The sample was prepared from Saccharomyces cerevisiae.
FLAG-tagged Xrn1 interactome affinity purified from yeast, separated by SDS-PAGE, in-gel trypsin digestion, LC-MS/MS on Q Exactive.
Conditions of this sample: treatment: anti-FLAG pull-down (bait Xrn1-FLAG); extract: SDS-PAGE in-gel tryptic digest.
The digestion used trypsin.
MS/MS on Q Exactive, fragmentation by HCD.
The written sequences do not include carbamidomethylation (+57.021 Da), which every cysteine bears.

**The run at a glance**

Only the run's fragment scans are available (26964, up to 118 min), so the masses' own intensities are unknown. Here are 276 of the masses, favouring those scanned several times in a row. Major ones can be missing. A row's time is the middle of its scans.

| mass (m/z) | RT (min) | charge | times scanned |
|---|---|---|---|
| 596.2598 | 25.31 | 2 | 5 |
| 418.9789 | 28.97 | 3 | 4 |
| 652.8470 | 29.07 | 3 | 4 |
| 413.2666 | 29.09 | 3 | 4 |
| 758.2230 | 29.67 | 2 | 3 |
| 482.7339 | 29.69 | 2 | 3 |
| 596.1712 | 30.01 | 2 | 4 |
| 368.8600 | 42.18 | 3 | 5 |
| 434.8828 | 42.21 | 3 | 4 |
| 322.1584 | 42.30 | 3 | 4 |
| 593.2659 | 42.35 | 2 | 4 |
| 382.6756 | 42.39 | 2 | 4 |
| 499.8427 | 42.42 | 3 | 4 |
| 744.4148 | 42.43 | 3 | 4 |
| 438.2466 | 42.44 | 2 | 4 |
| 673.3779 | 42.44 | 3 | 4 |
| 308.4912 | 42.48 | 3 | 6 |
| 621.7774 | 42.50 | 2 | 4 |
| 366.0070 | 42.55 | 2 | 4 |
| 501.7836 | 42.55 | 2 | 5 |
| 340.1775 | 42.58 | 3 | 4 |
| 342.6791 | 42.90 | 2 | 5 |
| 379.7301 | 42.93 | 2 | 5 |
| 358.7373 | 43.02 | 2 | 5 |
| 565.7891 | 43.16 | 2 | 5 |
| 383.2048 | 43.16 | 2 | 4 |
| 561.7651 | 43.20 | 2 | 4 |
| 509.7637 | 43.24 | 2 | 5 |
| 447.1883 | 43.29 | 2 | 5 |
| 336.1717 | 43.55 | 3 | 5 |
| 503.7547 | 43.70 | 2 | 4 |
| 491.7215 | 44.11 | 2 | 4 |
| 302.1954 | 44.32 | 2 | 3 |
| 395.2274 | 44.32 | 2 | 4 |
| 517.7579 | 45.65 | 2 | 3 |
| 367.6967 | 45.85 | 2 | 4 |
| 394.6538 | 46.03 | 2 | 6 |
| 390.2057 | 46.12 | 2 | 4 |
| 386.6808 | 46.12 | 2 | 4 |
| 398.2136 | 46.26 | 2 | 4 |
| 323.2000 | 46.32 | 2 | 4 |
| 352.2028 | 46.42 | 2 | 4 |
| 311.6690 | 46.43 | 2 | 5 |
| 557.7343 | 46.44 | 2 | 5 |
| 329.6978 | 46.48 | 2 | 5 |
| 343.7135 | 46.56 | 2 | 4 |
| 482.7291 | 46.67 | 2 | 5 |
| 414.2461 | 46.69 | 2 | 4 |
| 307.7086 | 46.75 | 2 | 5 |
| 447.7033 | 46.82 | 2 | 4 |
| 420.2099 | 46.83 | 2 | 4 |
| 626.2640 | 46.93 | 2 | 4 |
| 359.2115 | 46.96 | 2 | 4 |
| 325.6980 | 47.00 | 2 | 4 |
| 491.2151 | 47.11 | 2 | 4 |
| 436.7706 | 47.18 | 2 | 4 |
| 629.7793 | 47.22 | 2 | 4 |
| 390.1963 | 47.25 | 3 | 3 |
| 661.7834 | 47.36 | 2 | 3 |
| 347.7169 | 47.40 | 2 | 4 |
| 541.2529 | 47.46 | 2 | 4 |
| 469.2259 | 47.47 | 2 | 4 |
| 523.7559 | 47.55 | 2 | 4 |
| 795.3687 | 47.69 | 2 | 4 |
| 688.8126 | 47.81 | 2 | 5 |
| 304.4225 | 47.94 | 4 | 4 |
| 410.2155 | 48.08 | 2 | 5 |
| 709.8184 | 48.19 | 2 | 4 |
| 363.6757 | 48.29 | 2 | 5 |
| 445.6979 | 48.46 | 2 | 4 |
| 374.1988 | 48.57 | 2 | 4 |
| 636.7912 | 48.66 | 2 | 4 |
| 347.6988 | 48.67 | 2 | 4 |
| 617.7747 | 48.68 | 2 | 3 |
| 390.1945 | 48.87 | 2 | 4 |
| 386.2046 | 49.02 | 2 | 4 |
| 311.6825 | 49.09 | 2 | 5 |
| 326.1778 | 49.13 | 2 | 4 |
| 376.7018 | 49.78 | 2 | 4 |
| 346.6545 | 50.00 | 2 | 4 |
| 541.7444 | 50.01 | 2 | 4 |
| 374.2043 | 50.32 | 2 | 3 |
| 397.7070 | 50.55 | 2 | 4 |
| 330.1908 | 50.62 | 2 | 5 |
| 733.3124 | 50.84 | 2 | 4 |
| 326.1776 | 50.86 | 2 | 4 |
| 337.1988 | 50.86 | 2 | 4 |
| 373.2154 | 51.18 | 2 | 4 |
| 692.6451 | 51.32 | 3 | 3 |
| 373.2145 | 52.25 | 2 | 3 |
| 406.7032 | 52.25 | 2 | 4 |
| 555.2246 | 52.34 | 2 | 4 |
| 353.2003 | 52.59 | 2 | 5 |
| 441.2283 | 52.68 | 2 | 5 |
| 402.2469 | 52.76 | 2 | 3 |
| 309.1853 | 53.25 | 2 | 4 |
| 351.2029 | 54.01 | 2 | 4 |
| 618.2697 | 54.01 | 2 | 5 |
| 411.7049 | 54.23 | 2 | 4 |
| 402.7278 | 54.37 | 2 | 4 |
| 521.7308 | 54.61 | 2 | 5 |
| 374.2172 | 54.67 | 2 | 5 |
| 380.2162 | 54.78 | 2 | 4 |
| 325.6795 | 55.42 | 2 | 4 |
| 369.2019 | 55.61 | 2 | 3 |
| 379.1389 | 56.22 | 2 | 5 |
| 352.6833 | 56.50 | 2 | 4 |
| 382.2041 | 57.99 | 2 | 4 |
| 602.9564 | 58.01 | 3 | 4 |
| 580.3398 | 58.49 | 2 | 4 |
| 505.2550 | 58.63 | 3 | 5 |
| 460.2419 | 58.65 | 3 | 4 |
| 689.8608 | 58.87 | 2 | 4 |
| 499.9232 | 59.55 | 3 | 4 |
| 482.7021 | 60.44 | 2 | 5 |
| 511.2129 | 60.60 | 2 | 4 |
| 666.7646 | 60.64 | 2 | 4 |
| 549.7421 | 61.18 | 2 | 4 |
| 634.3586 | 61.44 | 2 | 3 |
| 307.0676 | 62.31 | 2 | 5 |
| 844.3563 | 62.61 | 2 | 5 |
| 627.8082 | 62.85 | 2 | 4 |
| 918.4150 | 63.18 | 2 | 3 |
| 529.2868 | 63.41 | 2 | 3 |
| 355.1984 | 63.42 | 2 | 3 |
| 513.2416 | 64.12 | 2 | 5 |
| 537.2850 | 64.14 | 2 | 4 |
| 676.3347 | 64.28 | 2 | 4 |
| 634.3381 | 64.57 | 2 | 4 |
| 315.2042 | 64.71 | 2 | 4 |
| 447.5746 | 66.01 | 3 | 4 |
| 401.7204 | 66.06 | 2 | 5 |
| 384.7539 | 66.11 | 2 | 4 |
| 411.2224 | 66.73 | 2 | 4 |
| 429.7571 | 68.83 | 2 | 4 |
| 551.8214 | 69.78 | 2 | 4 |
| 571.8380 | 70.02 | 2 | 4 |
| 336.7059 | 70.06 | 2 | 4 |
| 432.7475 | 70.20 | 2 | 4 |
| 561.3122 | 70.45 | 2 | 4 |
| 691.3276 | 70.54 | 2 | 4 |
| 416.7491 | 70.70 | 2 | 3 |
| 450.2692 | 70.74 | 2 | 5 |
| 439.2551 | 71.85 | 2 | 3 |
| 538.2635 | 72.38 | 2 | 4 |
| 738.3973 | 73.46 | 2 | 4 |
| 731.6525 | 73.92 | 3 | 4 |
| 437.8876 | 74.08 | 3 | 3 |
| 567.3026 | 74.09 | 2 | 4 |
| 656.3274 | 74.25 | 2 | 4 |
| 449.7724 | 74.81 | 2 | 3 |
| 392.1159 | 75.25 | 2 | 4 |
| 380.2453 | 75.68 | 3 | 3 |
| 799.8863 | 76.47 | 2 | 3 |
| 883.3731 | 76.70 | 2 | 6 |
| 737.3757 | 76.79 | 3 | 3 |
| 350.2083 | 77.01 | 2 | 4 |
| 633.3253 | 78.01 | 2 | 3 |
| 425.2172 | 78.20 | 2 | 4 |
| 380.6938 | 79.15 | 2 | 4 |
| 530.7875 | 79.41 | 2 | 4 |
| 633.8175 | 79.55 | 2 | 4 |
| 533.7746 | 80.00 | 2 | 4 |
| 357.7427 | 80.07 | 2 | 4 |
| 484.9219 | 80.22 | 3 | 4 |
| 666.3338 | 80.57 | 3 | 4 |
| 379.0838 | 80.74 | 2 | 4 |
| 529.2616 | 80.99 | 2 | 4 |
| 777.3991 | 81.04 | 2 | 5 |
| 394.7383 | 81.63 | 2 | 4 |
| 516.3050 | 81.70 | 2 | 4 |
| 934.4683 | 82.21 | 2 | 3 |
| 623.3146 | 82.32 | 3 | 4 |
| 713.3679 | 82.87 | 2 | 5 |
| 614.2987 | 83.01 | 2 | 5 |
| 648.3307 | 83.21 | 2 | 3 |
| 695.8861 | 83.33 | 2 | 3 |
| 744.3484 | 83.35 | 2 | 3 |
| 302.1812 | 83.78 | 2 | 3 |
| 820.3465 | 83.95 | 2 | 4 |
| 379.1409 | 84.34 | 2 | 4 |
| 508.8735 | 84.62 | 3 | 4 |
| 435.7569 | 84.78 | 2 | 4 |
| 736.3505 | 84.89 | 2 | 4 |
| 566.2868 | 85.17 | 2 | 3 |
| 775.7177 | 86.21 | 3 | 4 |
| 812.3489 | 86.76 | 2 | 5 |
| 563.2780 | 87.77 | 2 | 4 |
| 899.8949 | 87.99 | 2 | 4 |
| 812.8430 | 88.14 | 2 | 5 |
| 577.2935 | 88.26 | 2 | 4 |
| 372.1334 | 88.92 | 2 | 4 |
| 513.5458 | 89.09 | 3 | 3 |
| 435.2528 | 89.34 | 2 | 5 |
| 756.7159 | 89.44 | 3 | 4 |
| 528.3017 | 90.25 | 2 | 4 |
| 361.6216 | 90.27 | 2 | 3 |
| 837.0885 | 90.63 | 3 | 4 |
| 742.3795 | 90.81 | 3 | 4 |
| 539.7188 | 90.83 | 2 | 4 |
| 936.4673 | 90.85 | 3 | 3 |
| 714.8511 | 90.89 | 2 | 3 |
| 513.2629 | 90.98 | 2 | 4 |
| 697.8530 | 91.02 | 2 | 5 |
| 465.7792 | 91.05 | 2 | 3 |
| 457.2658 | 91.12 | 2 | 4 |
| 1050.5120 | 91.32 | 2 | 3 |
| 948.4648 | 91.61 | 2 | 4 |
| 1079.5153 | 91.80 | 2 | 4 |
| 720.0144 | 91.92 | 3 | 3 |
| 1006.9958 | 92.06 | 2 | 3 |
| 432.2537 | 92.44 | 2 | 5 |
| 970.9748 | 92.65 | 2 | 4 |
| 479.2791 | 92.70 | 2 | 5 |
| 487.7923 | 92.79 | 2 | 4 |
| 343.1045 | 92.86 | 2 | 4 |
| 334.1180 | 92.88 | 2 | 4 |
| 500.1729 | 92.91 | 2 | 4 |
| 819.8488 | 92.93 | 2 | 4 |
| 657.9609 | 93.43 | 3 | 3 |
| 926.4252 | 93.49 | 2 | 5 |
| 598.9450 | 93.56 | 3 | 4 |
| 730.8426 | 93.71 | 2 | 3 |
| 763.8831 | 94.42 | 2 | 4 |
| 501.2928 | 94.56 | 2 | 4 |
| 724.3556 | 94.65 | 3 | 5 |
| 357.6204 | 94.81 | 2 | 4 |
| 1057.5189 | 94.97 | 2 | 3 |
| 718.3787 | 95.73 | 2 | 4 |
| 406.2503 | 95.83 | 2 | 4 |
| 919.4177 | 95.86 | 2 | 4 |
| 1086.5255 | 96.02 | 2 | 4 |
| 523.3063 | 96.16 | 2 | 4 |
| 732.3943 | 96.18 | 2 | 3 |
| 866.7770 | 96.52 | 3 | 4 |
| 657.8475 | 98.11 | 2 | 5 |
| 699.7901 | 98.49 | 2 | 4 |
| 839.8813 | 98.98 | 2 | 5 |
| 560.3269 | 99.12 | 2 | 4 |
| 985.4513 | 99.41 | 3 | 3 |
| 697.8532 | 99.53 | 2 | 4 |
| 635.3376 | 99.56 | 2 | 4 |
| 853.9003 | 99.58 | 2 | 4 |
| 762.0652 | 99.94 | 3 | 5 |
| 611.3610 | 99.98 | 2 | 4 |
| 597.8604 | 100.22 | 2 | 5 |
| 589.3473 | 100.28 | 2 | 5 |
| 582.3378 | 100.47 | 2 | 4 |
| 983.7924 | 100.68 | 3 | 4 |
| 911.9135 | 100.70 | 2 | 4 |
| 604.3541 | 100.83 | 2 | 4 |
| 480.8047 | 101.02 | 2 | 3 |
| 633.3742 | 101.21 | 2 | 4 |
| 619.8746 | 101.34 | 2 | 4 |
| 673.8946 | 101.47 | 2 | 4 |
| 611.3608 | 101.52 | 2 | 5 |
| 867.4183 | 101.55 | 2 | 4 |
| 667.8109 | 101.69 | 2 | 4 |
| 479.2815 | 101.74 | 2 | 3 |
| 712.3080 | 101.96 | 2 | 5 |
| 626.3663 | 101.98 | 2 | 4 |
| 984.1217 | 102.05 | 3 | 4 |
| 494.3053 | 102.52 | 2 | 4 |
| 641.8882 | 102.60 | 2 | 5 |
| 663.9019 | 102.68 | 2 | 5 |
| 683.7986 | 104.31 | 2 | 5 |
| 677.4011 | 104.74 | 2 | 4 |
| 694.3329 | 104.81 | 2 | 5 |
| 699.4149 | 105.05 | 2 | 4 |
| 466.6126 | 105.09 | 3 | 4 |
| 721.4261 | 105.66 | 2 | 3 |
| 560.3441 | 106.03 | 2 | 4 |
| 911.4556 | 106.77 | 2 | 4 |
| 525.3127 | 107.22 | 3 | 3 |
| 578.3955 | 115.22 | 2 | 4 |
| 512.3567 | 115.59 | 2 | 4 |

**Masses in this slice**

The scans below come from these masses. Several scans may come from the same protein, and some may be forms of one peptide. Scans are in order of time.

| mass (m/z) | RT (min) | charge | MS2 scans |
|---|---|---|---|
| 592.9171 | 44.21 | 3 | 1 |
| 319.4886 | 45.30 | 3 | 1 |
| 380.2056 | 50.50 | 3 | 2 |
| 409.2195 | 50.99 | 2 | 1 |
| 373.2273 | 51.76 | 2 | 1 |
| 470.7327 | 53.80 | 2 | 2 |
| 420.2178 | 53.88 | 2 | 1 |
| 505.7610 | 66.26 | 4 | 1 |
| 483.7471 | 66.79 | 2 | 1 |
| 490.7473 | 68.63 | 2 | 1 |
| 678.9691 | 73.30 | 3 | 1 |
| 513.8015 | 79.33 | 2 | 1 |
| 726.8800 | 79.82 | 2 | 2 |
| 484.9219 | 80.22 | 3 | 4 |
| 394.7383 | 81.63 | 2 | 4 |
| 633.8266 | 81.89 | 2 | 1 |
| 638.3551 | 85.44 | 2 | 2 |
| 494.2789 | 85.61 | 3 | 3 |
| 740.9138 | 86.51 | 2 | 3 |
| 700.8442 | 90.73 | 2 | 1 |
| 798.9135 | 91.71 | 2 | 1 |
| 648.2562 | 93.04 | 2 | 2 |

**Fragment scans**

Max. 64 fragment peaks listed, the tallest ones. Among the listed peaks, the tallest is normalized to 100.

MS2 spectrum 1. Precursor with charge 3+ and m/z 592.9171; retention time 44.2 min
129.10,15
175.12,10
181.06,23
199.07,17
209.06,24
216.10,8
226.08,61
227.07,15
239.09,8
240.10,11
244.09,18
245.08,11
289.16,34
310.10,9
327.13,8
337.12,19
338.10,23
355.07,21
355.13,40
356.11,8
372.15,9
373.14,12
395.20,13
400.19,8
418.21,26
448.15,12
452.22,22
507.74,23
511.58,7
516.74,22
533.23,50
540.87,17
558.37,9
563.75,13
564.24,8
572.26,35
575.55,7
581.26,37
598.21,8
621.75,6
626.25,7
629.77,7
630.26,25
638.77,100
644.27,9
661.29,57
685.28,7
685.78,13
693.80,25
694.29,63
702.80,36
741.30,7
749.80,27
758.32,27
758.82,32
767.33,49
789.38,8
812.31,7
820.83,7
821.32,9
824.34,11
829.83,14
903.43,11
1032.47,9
Explained peaks: 175.12 [y1], 289.16 [y2], 418.21 [y3], 533.23 [y4], 661.29 [y5], 789.38 [y6], 395.20 [y6^2], 903.43 [y7], 452.22 [y7^2], 1032.47 [y8], 516.74 [y8^2], 581.26 [y9^2], 638.77 [y10^2], 702.80 [y11^2], 767.33 [y12^2], 824.34 [y13^2], 244.09 [b2], 373.14 [b3], 400.19 [y3-18], 644.27 [y5-17], 507.74 [y8-18^2], 572.26 [y9-18^2], 629.77 [y10-18^2], 630.26 [y10-17^2], 693.80 [y11-18^2], 694.29 [y11-17^2], 758.32 [y12-18^2], 758.82 [y12-17^2], 226.08 [b2-18], 227.07 [b2-17], 355.13 [b3-18], 356.11 [b3-17], 598.21 [b5-18], 216.10 [a2], 245.08 [int DE], 372.15 [int NEQ]
Peptide matches:
* ENEQDEENKQDENR | almost certain
From: RNA polymerase II-associated protein 1 (PAF1, P38351)

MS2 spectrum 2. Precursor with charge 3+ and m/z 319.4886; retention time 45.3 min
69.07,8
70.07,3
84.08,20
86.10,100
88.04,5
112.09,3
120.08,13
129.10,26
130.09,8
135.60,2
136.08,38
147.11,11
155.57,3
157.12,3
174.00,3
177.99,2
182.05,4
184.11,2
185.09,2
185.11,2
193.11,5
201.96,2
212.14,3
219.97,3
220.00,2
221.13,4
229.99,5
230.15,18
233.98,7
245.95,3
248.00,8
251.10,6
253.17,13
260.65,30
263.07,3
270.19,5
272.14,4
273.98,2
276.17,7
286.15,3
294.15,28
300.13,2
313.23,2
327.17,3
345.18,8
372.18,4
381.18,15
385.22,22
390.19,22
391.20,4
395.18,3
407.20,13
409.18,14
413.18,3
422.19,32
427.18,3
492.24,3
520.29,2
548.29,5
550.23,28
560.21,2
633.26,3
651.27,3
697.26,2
Explained peaks: 147.11 [y1], 294.15 [y2], 409.18 [y3], 422.19 [y6^2], 270.19 [b2], 135.60 [b2^2], 385.22 [b3], 193.11 [b3^2], 548.29 [b4], 129.10 [y1-18], 130.09 [y1-17], 230.15 [y2-64], 345.18 [y3-64], 390.19 [y6-64^2], 413.18 [y6-18^2], 253.17 [b2-17], 184.11 [b3-18^2], 520.29 [a4], 263.07 [int DM(+15.99)], 272.14 [int RD], 550.23 [int RDYD], 84.08 [imm. K-17], 86.10 [imm. L/I], 88.04 [imm. D], 112.09 [imm. R-17], 136.08 [imm. Y]
Peptide matches:
* IRDYDM(+15.99)K | almost certain
From: RNA polymerase II-associated protein 1 (PAF1, P38351)

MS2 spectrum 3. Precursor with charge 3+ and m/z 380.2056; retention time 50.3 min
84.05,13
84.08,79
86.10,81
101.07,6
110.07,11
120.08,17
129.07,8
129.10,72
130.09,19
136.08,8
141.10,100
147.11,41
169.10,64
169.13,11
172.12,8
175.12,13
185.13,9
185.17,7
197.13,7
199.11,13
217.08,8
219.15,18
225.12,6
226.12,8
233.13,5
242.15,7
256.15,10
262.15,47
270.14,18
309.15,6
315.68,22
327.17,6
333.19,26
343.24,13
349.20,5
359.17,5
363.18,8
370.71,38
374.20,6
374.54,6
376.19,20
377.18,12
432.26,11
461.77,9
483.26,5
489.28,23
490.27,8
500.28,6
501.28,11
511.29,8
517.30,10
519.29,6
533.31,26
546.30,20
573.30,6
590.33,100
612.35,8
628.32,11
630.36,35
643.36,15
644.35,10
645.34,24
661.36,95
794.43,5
Explained peaks: 147.11 [y1], 343.24 [y3], 172.12 [y3^2], 794.43 [y6], 461.77 [y7^2], 519.29 [y8^2], 217.08 [b2], 129.10 [y1-18], 130.09 [y1-17], 327.17 [b3-18], 374.20 [prec-18^3], 374.54 [prec-17^3], 84.05 [imm. Q-17], 84.08 [imm. K-17], 101.07 [imm. Q], 110.07 [imm. H]
Peptide matches:
* TDKWQHPVK | highly likely
From: RNA polymerase II-associated protein 1 (PAF1, P38351)

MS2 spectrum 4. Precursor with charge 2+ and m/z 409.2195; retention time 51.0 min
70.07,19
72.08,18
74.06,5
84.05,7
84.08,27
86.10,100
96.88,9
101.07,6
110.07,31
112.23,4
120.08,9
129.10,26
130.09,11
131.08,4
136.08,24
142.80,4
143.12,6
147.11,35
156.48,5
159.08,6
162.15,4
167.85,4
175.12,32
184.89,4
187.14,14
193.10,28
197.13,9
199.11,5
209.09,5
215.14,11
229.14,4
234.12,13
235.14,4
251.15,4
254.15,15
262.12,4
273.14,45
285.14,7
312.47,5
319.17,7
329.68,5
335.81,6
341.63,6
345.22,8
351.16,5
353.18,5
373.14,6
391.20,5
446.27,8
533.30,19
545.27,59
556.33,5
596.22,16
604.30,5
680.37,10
Explained peaks: 175.12 [y1], 345.22 [y3], 446.27 [y4], 533.30 [y5], 680.37 [y6], 285.14 [b2], 72.08 [imm. V], 74.06 [imm. T], 110.07 [imm. H], 120.08 [imm. F]
Peptide matches:
* HFSTAVR | almost certain
From: Protein MON2 (MON2, P48563)

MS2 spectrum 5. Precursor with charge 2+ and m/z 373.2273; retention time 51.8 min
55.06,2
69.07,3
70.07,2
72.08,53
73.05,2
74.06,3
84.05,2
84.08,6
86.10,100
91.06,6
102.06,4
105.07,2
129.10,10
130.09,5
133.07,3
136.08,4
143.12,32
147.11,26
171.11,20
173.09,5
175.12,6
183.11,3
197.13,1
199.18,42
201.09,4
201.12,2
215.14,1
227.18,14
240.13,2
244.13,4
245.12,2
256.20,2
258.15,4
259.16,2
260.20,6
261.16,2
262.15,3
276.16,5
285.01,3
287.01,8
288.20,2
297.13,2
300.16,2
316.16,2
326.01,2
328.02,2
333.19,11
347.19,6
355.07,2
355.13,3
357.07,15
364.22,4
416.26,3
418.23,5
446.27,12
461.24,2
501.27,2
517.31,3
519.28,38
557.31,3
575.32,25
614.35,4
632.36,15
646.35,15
Explained peaks: 147.11 [y1], 276.16 [y2], 347.19 [y3], 418.23 [y4], 519.28 [y5], 632.36 [y6], 227.18 [b2], 129.10 [y1-18], 130.09 [y1-17], 258.15 [y2-18], 501.27 [y5-18], 614.35 [y6-18], 199.18 [a2], 364.22 [prec-18^2], 173.09 [int TA], 197.13 [int LT-18], 201.09 [int AE], 215.14 [int LT], 244.13 [int TAA], 74.06 [imm. T], 84.05 [imm. E-18], 84.08 [imm. K-17], 86.10 [imm. L/I], 102.06 [imm. E]
Peptide matches:
* ILTAAEK | almost certain
From: Heat shock protein homolog SSE1 (SSE1, P32589)
Probable second peptide in the scan: VAELASR [z=2] - 171.11 [b2], 175.12 [y1], 262.15 [y2], 300.16 [b3], 333.19 [y3], 446.27 [y4], 575.32 [y5], 646.35 [y6]

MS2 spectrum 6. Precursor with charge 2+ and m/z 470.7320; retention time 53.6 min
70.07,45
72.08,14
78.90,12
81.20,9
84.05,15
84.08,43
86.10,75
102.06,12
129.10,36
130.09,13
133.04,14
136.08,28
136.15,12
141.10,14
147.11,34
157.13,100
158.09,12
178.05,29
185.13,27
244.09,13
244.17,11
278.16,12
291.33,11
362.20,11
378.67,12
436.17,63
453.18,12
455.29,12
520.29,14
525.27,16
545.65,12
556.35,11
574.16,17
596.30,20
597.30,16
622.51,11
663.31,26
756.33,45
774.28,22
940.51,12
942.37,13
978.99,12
Explained peaks: 147.11 [y1], 362.20 [y3], 525.27 [y4], 596.30 [y5], 756.33 [y6], 378.67 [y6^2], 185.13 [b2], 129.10 [y1-18], 130.09 [y1-17], 157.13 [a2], 84.05 [imm. Q-17], 84.08 [imm. K-17], 86.10 [imm. L/I], 133.04 [imm. C(cam)], 136.08 [imm. Y]
Peptide matches:
* AICAYQSK | almost certain
From: U3 small nucleolar RNA-associated protein 4 (UTP4, Q06679)

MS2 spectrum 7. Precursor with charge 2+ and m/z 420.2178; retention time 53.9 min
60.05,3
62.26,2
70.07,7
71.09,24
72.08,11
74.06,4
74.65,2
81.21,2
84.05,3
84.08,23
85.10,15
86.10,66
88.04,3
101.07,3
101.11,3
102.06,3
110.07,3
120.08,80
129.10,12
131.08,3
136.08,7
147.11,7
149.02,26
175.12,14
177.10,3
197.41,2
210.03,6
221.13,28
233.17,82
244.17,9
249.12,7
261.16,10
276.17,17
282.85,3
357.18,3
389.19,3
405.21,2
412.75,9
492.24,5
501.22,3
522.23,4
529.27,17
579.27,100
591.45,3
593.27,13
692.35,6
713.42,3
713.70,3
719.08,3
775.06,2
Explained peaks: 175.12 [y1], 276.17 [y2], 405.21 [y3], 492.24 [y4], 579.27 [y5], 692.35 [y6], 261.16 [b2], 233.17 [a2], 60.05 [imm. S], 74.06 [imm. T], 84.05 [imm. E-18], 86.10 [imm. L/I], 102.06 [imm. E], 120.08 [imm. F]
Peptide matches:
* FISSETR | almost certain
From: Ubiquitin-activating enzyme E1 1 (UBA1, P22515)

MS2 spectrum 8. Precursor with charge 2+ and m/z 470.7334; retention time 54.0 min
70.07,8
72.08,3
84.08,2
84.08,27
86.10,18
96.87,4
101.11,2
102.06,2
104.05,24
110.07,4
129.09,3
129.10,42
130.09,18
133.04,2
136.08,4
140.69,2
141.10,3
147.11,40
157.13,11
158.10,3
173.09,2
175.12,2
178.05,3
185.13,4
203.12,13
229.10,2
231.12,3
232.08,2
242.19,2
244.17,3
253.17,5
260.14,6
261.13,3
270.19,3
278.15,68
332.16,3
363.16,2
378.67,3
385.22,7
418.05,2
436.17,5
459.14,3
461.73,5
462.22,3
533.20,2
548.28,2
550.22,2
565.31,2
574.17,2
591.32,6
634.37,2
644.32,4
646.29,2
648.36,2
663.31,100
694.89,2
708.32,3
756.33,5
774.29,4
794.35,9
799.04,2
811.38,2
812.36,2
Relative to scan 2, this peptide measures about 15.99 Da lighter. The peaks in common include that scan's b2, b3, b4 and y1. Shifted by that mass: scan 2's y2 to 278.15.
Explained peaks: 147.11 [y1], 278.15 [y2], 270.19 [b2], 385.22 [b3], 548.28 [b4], 663.31 [b5], 332.16 [b5^2], 794.35 [b6], 129.10 [y1-18], 130.09 [y1-17], 260.14 [y2-18], 261.13 [y2-17], 253.17 [b2-17], 646.29 [b5-17], 461.73 [prec-18^2], 462.22 [prec-17^2], 84.08 [imm. K-17], 86.10 [imm. L/I], 101.11 [imm. K], 104.05 [imm. M], 136.08 [imm. Y]
Peptide matches:
* IRDYDMK | almost certain
From: RNA polymerase II-associated protein 1 (PAF1, P38351)

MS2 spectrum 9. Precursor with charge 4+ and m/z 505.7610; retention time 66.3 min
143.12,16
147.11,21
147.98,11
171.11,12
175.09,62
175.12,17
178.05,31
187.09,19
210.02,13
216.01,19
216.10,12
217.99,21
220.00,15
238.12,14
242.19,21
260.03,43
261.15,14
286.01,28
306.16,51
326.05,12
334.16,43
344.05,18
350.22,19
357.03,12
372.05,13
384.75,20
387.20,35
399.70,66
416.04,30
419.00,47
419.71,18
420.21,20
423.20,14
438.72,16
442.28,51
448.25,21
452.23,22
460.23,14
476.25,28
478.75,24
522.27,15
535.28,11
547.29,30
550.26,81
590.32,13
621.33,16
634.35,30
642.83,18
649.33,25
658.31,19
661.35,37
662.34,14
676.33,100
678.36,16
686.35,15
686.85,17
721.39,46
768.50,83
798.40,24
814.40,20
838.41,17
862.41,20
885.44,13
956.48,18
Explained peaks: 147.11 [y1], 814.40 [y7], 885.44 [y8], 956.48 [y9], 478.75 [y9^2], 535.28 [y10^2], 642.83 [y12^2], 686.35 [y13^2], 387.20 [b3], 550.26 [b4], 649.33 [b5], 242.19 [y2-18], 522.27 [a4], 621.33 [a5], 686.85 [y13^2 iso1]
Peptide matches:
* RTEYVSNTIAAHDNTSLK | almost certain
From: RNA polymerase II-associated protein 1 (PAF1, P38351)

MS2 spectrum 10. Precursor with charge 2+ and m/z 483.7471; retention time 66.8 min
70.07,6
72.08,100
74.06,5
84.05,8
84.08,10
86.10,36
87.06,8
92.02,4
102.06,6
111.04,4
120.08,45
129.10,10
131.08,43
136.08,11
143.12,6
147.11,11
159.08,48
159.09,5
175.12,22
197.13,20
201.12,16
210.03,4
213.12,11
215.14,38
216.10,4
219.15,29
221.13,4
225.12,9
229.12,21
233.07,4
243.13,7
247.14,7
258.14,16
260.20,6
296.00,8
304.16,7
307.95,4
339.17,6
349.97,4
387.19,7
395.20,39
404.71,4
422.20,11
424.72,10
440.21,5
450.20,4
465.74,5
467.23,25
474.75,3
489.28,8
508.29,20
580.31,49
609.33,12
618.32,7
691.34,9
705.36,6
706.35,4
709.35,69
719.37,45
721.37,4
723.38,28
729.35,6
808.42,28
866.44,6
Explained peaks: 175.12 [y1], 304.16 [y2], 467.23 [y3], 580.31 [y4], 709.35 [y5], 808.42 [y6], 404.71 [y6^2], 159.08 [b2], 258.14 [b3], 387.19 [b4], 450.20 [y3-17], 691.34 [y5-18], 131.08 [a2], 474.75 [prec-18^2], 201.12 [int VE-28], 215.14 [int EI-28], 225.12 [int EI-18], 229.12 [int VE], 243.13 [int EI], 72.08 [imm. V], 84.05 [imm. E-18], 86.10 [imm. L/I], 102.06 [imm. E], 136.08 [imm. Y]
Peptide matches:
* SAVEIYER | almost certain
From: Essential for maintenance of the cell wall protein 1 (EMW1, P42842)
Probable second peptide in the scan: VFTESNLR [z=2] - 247.14 [b2], 489.28 [y4], 618.32 [y5], 719.37 [y6], 866.44 [y7]

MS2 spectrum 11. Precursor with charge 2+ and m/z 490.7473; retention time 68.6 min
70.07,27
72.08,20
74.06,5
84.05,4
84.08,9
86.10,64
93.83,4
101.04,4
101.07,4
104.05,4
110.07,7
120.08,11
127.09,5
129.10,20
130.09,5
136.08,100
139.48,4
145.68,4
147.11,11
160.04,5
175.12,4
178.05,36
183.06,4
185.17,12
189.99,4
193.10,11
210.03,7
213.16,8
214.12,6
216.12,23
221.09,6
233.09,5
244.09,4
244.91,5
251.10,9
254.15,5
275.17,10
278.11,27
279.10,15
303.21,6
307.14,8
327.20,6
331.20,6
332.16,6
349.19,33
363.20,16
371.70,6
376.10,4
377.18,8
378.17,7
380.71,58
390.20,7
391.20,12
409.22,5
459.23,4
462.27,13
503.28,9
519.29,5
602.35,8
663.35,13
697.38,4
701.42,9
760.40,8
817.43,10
Explained peaks: 147.11 [y1], 307.14 [y2], 519.29 [y4], 663.35 [y6], 760.40 [y7], 380.71 [y7^2], 817.43 [y8], 409.22 [y8^2], 221.09 [b2], 129.10 [y1-18], 130.09 [y1-17], 371.70 [y7-18^2], 193.10 [a2], 185.17 [int LV-28], 213.16 [int LV], 70.07 [imm. P], 72.08 [imm. V], 84.08 [imm. K-17], 86.10 [imm. L/I], 136.08 [imm. Y]
Peptide matches:
* YGPGSLVCK | almost certain
From: Essential for maintenance of the cell wall protein 1 (EMW1, P42842)

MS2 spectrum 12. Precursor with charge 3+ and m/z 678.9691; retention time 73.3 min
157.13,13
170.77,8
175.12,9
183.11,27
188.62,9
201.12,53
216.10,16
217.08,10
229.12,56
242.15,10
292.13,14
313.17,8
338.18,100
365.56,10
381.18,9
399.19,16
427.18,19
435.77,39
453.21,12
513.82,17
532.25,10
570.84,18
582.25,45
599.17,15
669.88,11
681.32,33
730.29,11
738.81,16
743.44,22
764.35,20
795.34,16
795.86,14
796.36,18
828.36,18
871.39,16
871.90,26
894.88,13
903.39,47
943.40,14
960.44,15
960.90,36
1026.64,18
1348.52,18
Explained peaks: none made
Peptide matches: unidentified

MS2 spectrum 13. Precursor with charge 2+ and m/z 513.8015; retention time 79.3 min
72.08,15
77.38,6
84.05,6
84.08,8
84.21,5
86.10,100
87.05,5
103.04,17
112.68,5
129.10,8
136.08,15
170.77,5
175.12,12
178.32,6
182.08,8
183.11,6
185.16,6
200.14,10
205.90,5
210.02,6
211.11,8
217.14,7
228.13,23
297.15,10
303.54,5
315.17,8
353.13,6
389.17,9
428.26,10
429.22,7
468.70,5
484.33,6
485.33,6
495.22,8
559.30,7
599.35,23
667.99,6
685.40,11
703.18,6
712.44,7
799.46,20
Explained peaks: 175.12 [y1], 484.33 [y4], 599.35 [y5], 712.44 [y6], 799.46 [y7], 228.13 [b2], 315.17 [b3], 211.11 [b2-17], 297.15 [b3-18], 200.14 [a2], 72.08 [imm. V], 86.10 [imm. L/I]
Peptide matches:
* INSIDVPIR | almost certain
From: Nucleoporin POM152 (POM152, P39685)

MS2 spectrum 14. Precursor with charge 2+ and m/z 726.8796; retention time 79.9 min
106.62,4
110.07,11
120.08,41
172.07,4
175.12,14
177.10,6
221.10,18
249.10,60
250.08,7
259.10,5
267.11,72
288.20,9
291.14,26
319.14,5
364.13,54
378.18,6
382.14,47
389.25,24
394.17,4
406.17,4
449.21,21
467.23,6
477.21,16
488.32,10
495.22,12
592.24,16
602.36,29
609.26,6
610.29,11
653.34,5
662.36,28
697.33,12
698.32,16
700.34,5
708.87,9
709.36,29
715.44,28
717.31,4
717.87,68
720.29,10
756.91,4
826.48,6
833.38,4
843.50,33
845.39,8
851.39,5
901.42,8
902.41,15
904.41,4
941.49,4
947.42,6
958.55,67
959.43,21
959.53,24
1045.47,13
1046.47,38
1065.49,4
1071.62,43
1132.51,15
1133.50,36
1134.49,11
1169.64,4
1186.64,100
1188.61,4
Explained peaks: 175.12 [y1], 288.20 [y2], 389.25 [y3], 488.32 [y4], 602.36 [y5], 715.44 [y6], 843.50 [y7], 1071.62 [y9], 1186.64 [y10], 662.36 [y11^2], 267.11 [b2], 382.14 [b3], 495.22 [b4], 851.39 [b7], 826.48 [y7-17], 941.49 [y8-17], 653.34 [y11-18^2], 249.10 [b2-18], 364.13 [b3-18], 477.21 [b4-18], 592.24 [b5-18], 720.29 [b6-18], 833.38 [b7-18], 947.42 [b8-18], 467.23 [a4], 717.87 [prec-18^2], 110.07 [imm. H]
Peptide matches:
* EHDIDQLNVTLR | almost certain
From: RNA polymerase II-associated protein 1 (PAF1, P38351)

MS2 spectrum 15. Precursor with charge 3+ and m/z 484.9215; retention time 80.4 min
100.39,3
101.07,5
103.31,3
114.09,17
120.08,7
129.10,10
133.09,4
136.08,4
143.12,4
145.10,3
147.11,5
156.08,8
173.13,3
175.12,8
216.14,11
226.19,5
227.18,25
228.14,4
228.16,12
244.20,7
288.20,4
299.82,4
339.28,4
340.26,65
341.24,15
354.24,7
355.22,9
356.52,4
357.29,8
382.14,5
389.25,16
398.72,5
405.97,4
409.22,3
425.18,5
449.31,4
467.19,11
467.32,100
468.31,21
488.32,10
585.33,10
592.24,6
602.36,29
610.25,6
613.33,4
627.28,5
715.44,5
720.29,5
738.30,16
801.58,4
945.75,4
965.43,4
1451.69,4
Same neutral mass as scan 14, at another charge. Recurring here: that scan's b3, y1, y2, y3, y4, y5 and y6.
Explained peaks: 175.12 [y1], 288.20 [y2], 389.25 [y3], 488.32 [y4], 602.36 [y5], 715.44 [y6], 382.14 [b3], 610.25 [b5], 738.30 [b6], 965.43 [b8], 585.33 [y5-17], 592.24 [b5-18], 720.29 [b6-18], 101.07 [imm. Q]
Peptide matches:
* EHDIDQLNVTLR | almost certain
From: RNA polymerase II-associated protein 1 (PAF1, P38351)

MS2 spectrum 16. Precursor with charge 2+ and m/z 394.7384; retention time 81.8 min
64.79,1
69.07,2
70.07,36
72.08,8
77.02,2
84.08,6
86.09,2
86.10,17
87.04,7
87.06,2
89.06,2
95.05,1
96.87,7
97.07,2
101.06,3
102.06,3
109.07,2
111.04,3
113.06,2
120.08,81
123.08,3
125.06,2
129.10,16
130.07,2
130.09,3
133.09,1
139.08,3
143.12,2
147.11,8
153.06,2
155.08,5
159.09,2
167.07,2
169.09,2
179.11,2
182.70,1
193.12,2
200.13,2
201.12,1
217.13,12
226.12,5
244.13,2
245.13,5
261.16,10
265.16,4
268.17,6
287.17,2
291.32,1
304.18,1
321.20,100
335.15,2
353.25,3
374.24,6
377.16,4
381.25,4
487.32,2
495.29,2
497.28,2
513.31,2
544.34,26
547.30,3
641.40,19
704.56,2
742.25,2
Explained peaks: 147.11 [y1], 261.16 [y2], 374.24 [y3], 487.32 [y4], 544.34 [y5], 641.40 [y6], 321.20 [y6^2], 245.13 [b2], 129.10 [y1-18], 130.09 [y1-17], 244.13 [y2-17], 217.13 [a2], 155.08 [int PG], 268.17 [int PGL], 381.25 [int PGLL], 495.29 [int PGLLN], 70.07 [imm. P], 84.08 [imm. K-17], 86.10 [imm. L/I], 87.06 [imm. N], 120.08 [imm. F]
Peptide matches:
* FPGLLNK | almost certain
From: RNA polymerase II-associated protein 1 (PAF1, P38351)

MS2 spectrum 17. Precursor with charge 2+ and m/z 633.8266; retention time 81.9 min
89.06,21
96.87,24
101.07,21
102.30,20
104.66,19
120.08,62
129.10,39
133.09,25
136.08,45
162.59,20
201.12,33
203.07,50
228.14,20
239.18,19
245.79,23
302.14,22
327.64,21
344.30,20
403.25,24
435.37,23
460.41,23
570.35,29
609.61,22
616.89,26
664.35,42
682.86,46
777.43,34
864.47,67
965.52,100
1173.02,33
Explained peaks: 664.35 [y6], 777.43 [y7], 864.47 [y8], 965.52 [y9], 203.07 [b2], 302.14 [b3], 129.10 [y1-18]
Peptide matches:
* SDVTSIESSLTK | highly likely
From: Protein MON2 (MON2, P48563)

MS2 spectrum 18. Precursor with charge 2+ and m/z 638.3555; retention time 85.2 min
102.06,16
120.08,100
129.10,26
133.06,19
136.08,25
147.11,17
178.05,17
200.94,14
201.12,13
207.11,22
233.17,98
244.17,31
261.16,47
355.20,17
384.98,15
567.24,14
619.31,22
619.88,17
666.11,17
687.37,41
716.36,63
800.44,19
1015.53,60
Explained peaks: 147.11 [y1], 244.17 [y2], 687.37 [y6], 261.16 [b2], 129.10 [y1-18], 355.20 [y3-18], 233.17 [a2], 201.12 [int LS], 102.06 [imm. E], 120.08 [imm. F]
Peptide matches:
* LFTNLSQVEPK | almost certain
From: AP-3 complex subunit delta (APL5, Q08951)

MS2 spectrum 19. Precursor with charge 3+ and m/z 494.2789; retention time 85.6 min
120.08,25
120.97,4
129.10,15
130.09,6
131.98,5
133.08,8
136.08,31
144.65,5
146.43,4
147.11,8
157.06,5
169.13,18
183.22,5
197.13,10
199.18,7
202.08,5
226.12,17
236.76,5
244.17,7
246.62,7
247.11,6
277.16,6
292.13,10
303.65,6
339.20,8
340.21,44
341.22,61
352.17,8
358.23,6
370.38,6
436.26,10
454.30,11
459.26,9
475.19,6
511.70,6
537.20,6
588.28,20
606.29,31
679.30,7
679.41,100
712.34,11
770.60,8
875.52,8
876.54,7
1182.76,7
Explained peaks: 147.11 [y1], 244.17 [y2], 341.22 [y3], 454.30 [y4], 679.41 [y6], 340.21 [y6^2], 875.52 [y8], 292.13 [b2], 606.29 [b5], 129.10 [y1-18], 130.09 [y1-17], 475.19 [b4-18], 588.28 [b5-18], 169.13 [int PV-28], 197.13 [int PV], 202.08 [int NS], 226.12 [int PQ], 339.20 [int PQL], 436.26 [int PQLP], 136.08 [imm. Y]
Peptide matches:
* YQNSLPVPQLPPK | almost certain
From: RNA polymerase II-associated protein 1 (PAF1, P38351)

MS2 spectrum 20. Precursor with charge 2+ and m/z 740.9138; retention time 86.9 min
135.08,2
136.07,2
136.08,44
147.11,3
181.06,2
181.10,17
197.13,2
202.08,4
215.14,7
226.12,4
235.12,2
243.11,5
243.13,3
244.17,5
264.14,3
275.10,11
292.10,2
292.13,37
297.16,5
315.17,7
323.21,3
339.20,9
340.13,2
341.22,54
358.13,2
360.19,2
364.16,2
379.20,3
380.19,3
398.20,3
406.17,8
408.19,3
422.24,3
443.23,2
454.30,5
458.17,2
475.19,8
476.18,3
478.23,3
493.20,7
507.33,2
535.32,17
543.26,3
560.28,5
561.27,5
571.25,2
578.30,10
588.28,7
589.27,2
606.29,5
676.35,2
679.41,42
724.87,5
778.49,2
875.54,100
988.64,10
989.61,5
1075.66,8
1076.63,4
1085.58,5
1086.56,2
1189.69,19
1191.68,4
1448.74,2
The same neutral mass as scan 19, in a different charge state. Recurring here: scan 19's b2, b5, y1, y2, y3, y4, y6 and y8.
Explained peaks: 147.11 [y1], 244.17 [y2], 341.22 [y3], 454.30 [y4], 679.41 [y6], 778.49 [y7], 875.54 [y8], 1075.66 [y10], 1189.69 [y11], 292.13 [b2], 406.17 [b3], 493.20 [b4], 606.29 [b5], 323.21 [y3-18], 275.10 [b2-17], 475.19 [b4-18], 476.18 [b4-17], 588.28 [b5-18], 589.27 [b5-17], 264.14 [a2], 578.30 [a5], 197.13 [int PV], 202.08 [int NS], 226.12 [int PQ], 243.11 [int QN], 297.16 [int NSL-18], 315.17 [int NSL], 339.20 [int PQL], 422.24 [int PVPQ], 443.23 [int QNSL], 535.32 [int PVPQL], 136.08 [imm. Y]
Peptide matches:
* YQNSLPVPQLPPK | almost certain
From: RNA polymerase II-associated protein 1 (PAF1, P38351)

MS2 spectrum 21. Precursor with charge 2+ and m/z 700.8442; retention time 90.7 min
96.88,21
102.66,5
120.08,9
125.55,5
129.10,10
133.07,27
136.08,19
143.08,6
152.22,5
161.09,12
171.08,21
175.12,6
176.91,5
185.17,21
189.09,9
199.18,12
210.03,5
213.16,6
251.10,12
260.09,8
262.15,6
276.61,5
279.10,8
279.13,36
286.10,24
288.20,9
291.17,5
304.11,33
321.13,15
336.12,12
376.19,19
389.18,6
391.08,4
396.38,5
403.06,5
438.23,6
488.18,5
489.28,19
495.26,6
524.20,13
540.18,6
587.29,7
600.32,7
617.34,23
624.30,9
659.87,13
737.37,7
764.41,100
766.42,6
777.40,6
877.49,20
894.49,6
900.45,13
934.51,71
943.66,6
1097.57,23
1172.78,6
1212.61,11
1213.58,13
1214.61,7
Explained peaks: 291.17 [y3], 438.23 [y4], 624.30 [y6], 900.45 [y8], 260.09 [b3], 129.10 [y1-18], 120.08 [imm. F], 136.08 [imm. Y]
Peptide matches:
* GSDLQYLGEFSGK | highly likely
From: Exosome complex exonuclease RRP6 (RRP6, Q12149)

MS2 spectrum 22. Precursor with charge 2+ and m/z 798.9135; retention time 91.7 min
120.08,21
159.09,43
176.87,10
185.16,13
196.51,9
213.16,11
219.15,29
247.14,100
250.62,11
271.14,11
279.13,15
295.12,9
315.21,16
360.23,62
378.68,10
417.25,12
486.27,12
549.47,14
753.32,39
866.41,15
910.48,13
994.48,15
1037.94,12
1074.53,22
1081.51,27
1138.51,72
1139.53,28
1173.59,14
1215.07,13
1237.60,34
Explained peaks: 753.32 [y6], 866.41 [y7], 994.48 [y9], 1081.51 [y10], 1138.51 [y11], 1237.60 [y12], 247.14 [b2], 360.23 [b3], 1074.53 [y11-64], 1173.59 [y12-64], 219.15 [a2], 185.16 [int LV-28], 213.16 [int LV], 120.08 [imm. F]
Peptide matches:
* VFLVGSGAIGCEM(+15.99)LK | almost certain
From: Ubiquitin-activating enzyme E1 1 (UBA1, P22515)

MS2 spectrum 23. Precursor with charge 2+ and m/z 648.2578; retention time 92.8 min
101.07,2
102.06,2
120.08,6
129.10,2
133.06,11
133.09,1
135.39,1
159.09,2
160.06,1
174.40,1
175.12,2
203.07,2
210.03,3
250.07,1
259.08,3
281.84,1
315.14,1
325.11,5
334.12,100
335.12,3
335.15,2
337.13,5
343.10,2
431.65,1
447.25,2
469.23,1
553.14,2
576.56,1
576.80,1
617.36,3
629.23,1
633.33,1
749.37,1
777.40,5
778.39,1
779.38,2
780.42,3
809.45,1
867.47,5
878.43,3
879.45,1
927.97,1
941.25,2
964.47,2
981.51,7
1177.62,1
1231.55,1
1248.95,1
Explained peaks: none made
Peptide matches: unknown

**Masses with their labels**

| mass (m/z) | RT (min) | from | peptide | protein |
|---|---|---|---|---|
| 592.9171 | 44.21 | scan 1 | ENEQDEENKQDENR | PAF1 |
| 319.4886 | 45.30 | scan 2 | IRDYDM(+15.99)K | PAF1 |
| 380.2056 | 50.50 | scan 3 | TDKWQHPVK | PAF1 |
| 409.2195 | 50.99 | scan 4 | HFSTAVR | MON2 |
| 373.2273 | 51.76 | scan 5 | ILTAAEK | SSE1 |
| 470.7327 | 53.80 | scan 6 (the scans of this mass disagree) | AICAYQSK | UTP4 |
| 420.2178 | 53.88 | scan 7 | FISSETR | UBA1 |
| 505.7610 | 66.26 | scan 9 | RTEYVSNTIAAHDNTSLK | PAF1 |
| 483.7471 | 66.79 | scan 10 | SAVEIYER | EMW1 |
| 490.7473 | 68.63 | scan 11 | YGPGSLVCK | EMW1 |
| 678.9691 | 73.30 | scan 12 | unknown | - |
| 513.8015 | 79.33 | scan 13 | INSIDVPIR | POM152 |
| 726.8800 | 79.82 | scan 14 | EHDIDQLNVTLR | PAF1 |
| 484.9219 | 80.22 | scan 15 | EHDIDQLNVTLR | PAF1 |
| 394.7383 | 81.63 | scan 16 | FPGLLNK | PAF1 |
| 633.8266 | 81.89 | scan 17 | SDVTSIESSLTK | MON2 |
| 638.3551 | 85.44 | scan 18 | LFTNLSQVEPK | APL5 |
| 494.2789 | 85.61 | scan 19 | YQNSLPVPQLPPK | PAF1 |
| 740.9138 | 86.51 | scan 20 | YQNSLPVPQLPPK | PAF1 |
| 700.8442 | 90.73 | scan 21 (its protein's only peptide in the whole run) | GSDLQYLGEFSGK | RRP6 (rests on one peptide) |
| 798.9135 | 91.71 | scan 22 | VFLVGSGAIGCEM(+15.99)LK | UBA1 |
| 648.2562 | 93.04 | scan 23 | unknown | - |

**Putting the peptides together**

- Scans 1, 2, 3, 8, 9, 14, 15, 16, 19 and 20: 7 peptides of RNA polymerase II-associated protein 1 (PAF1, P38351). These scans cover residues 13-25, 71-77, 120-137, 168-176, 272-278, 325-336 and 405-418 of its 445 residues.
- Scans 4 and 17: 2 peptides of Protein MON2 (MON2, P48563). These scans cover residues 284-290 and 667-678 of its 1636 residues.
- Scans 7 and 22: 2 peptides of Ubiquitin-activating enzyme E1 1 (UBA1, P22515). These scans cover residues 151-157 and 437-451 of its 1024 residues.
- Scans 10 and 11: 2 peptides of Essential for maintenance of the cell wall protein 1 (EMW1, P42842). These scans cover residues 528-535 and 859-867 of its 904 residues.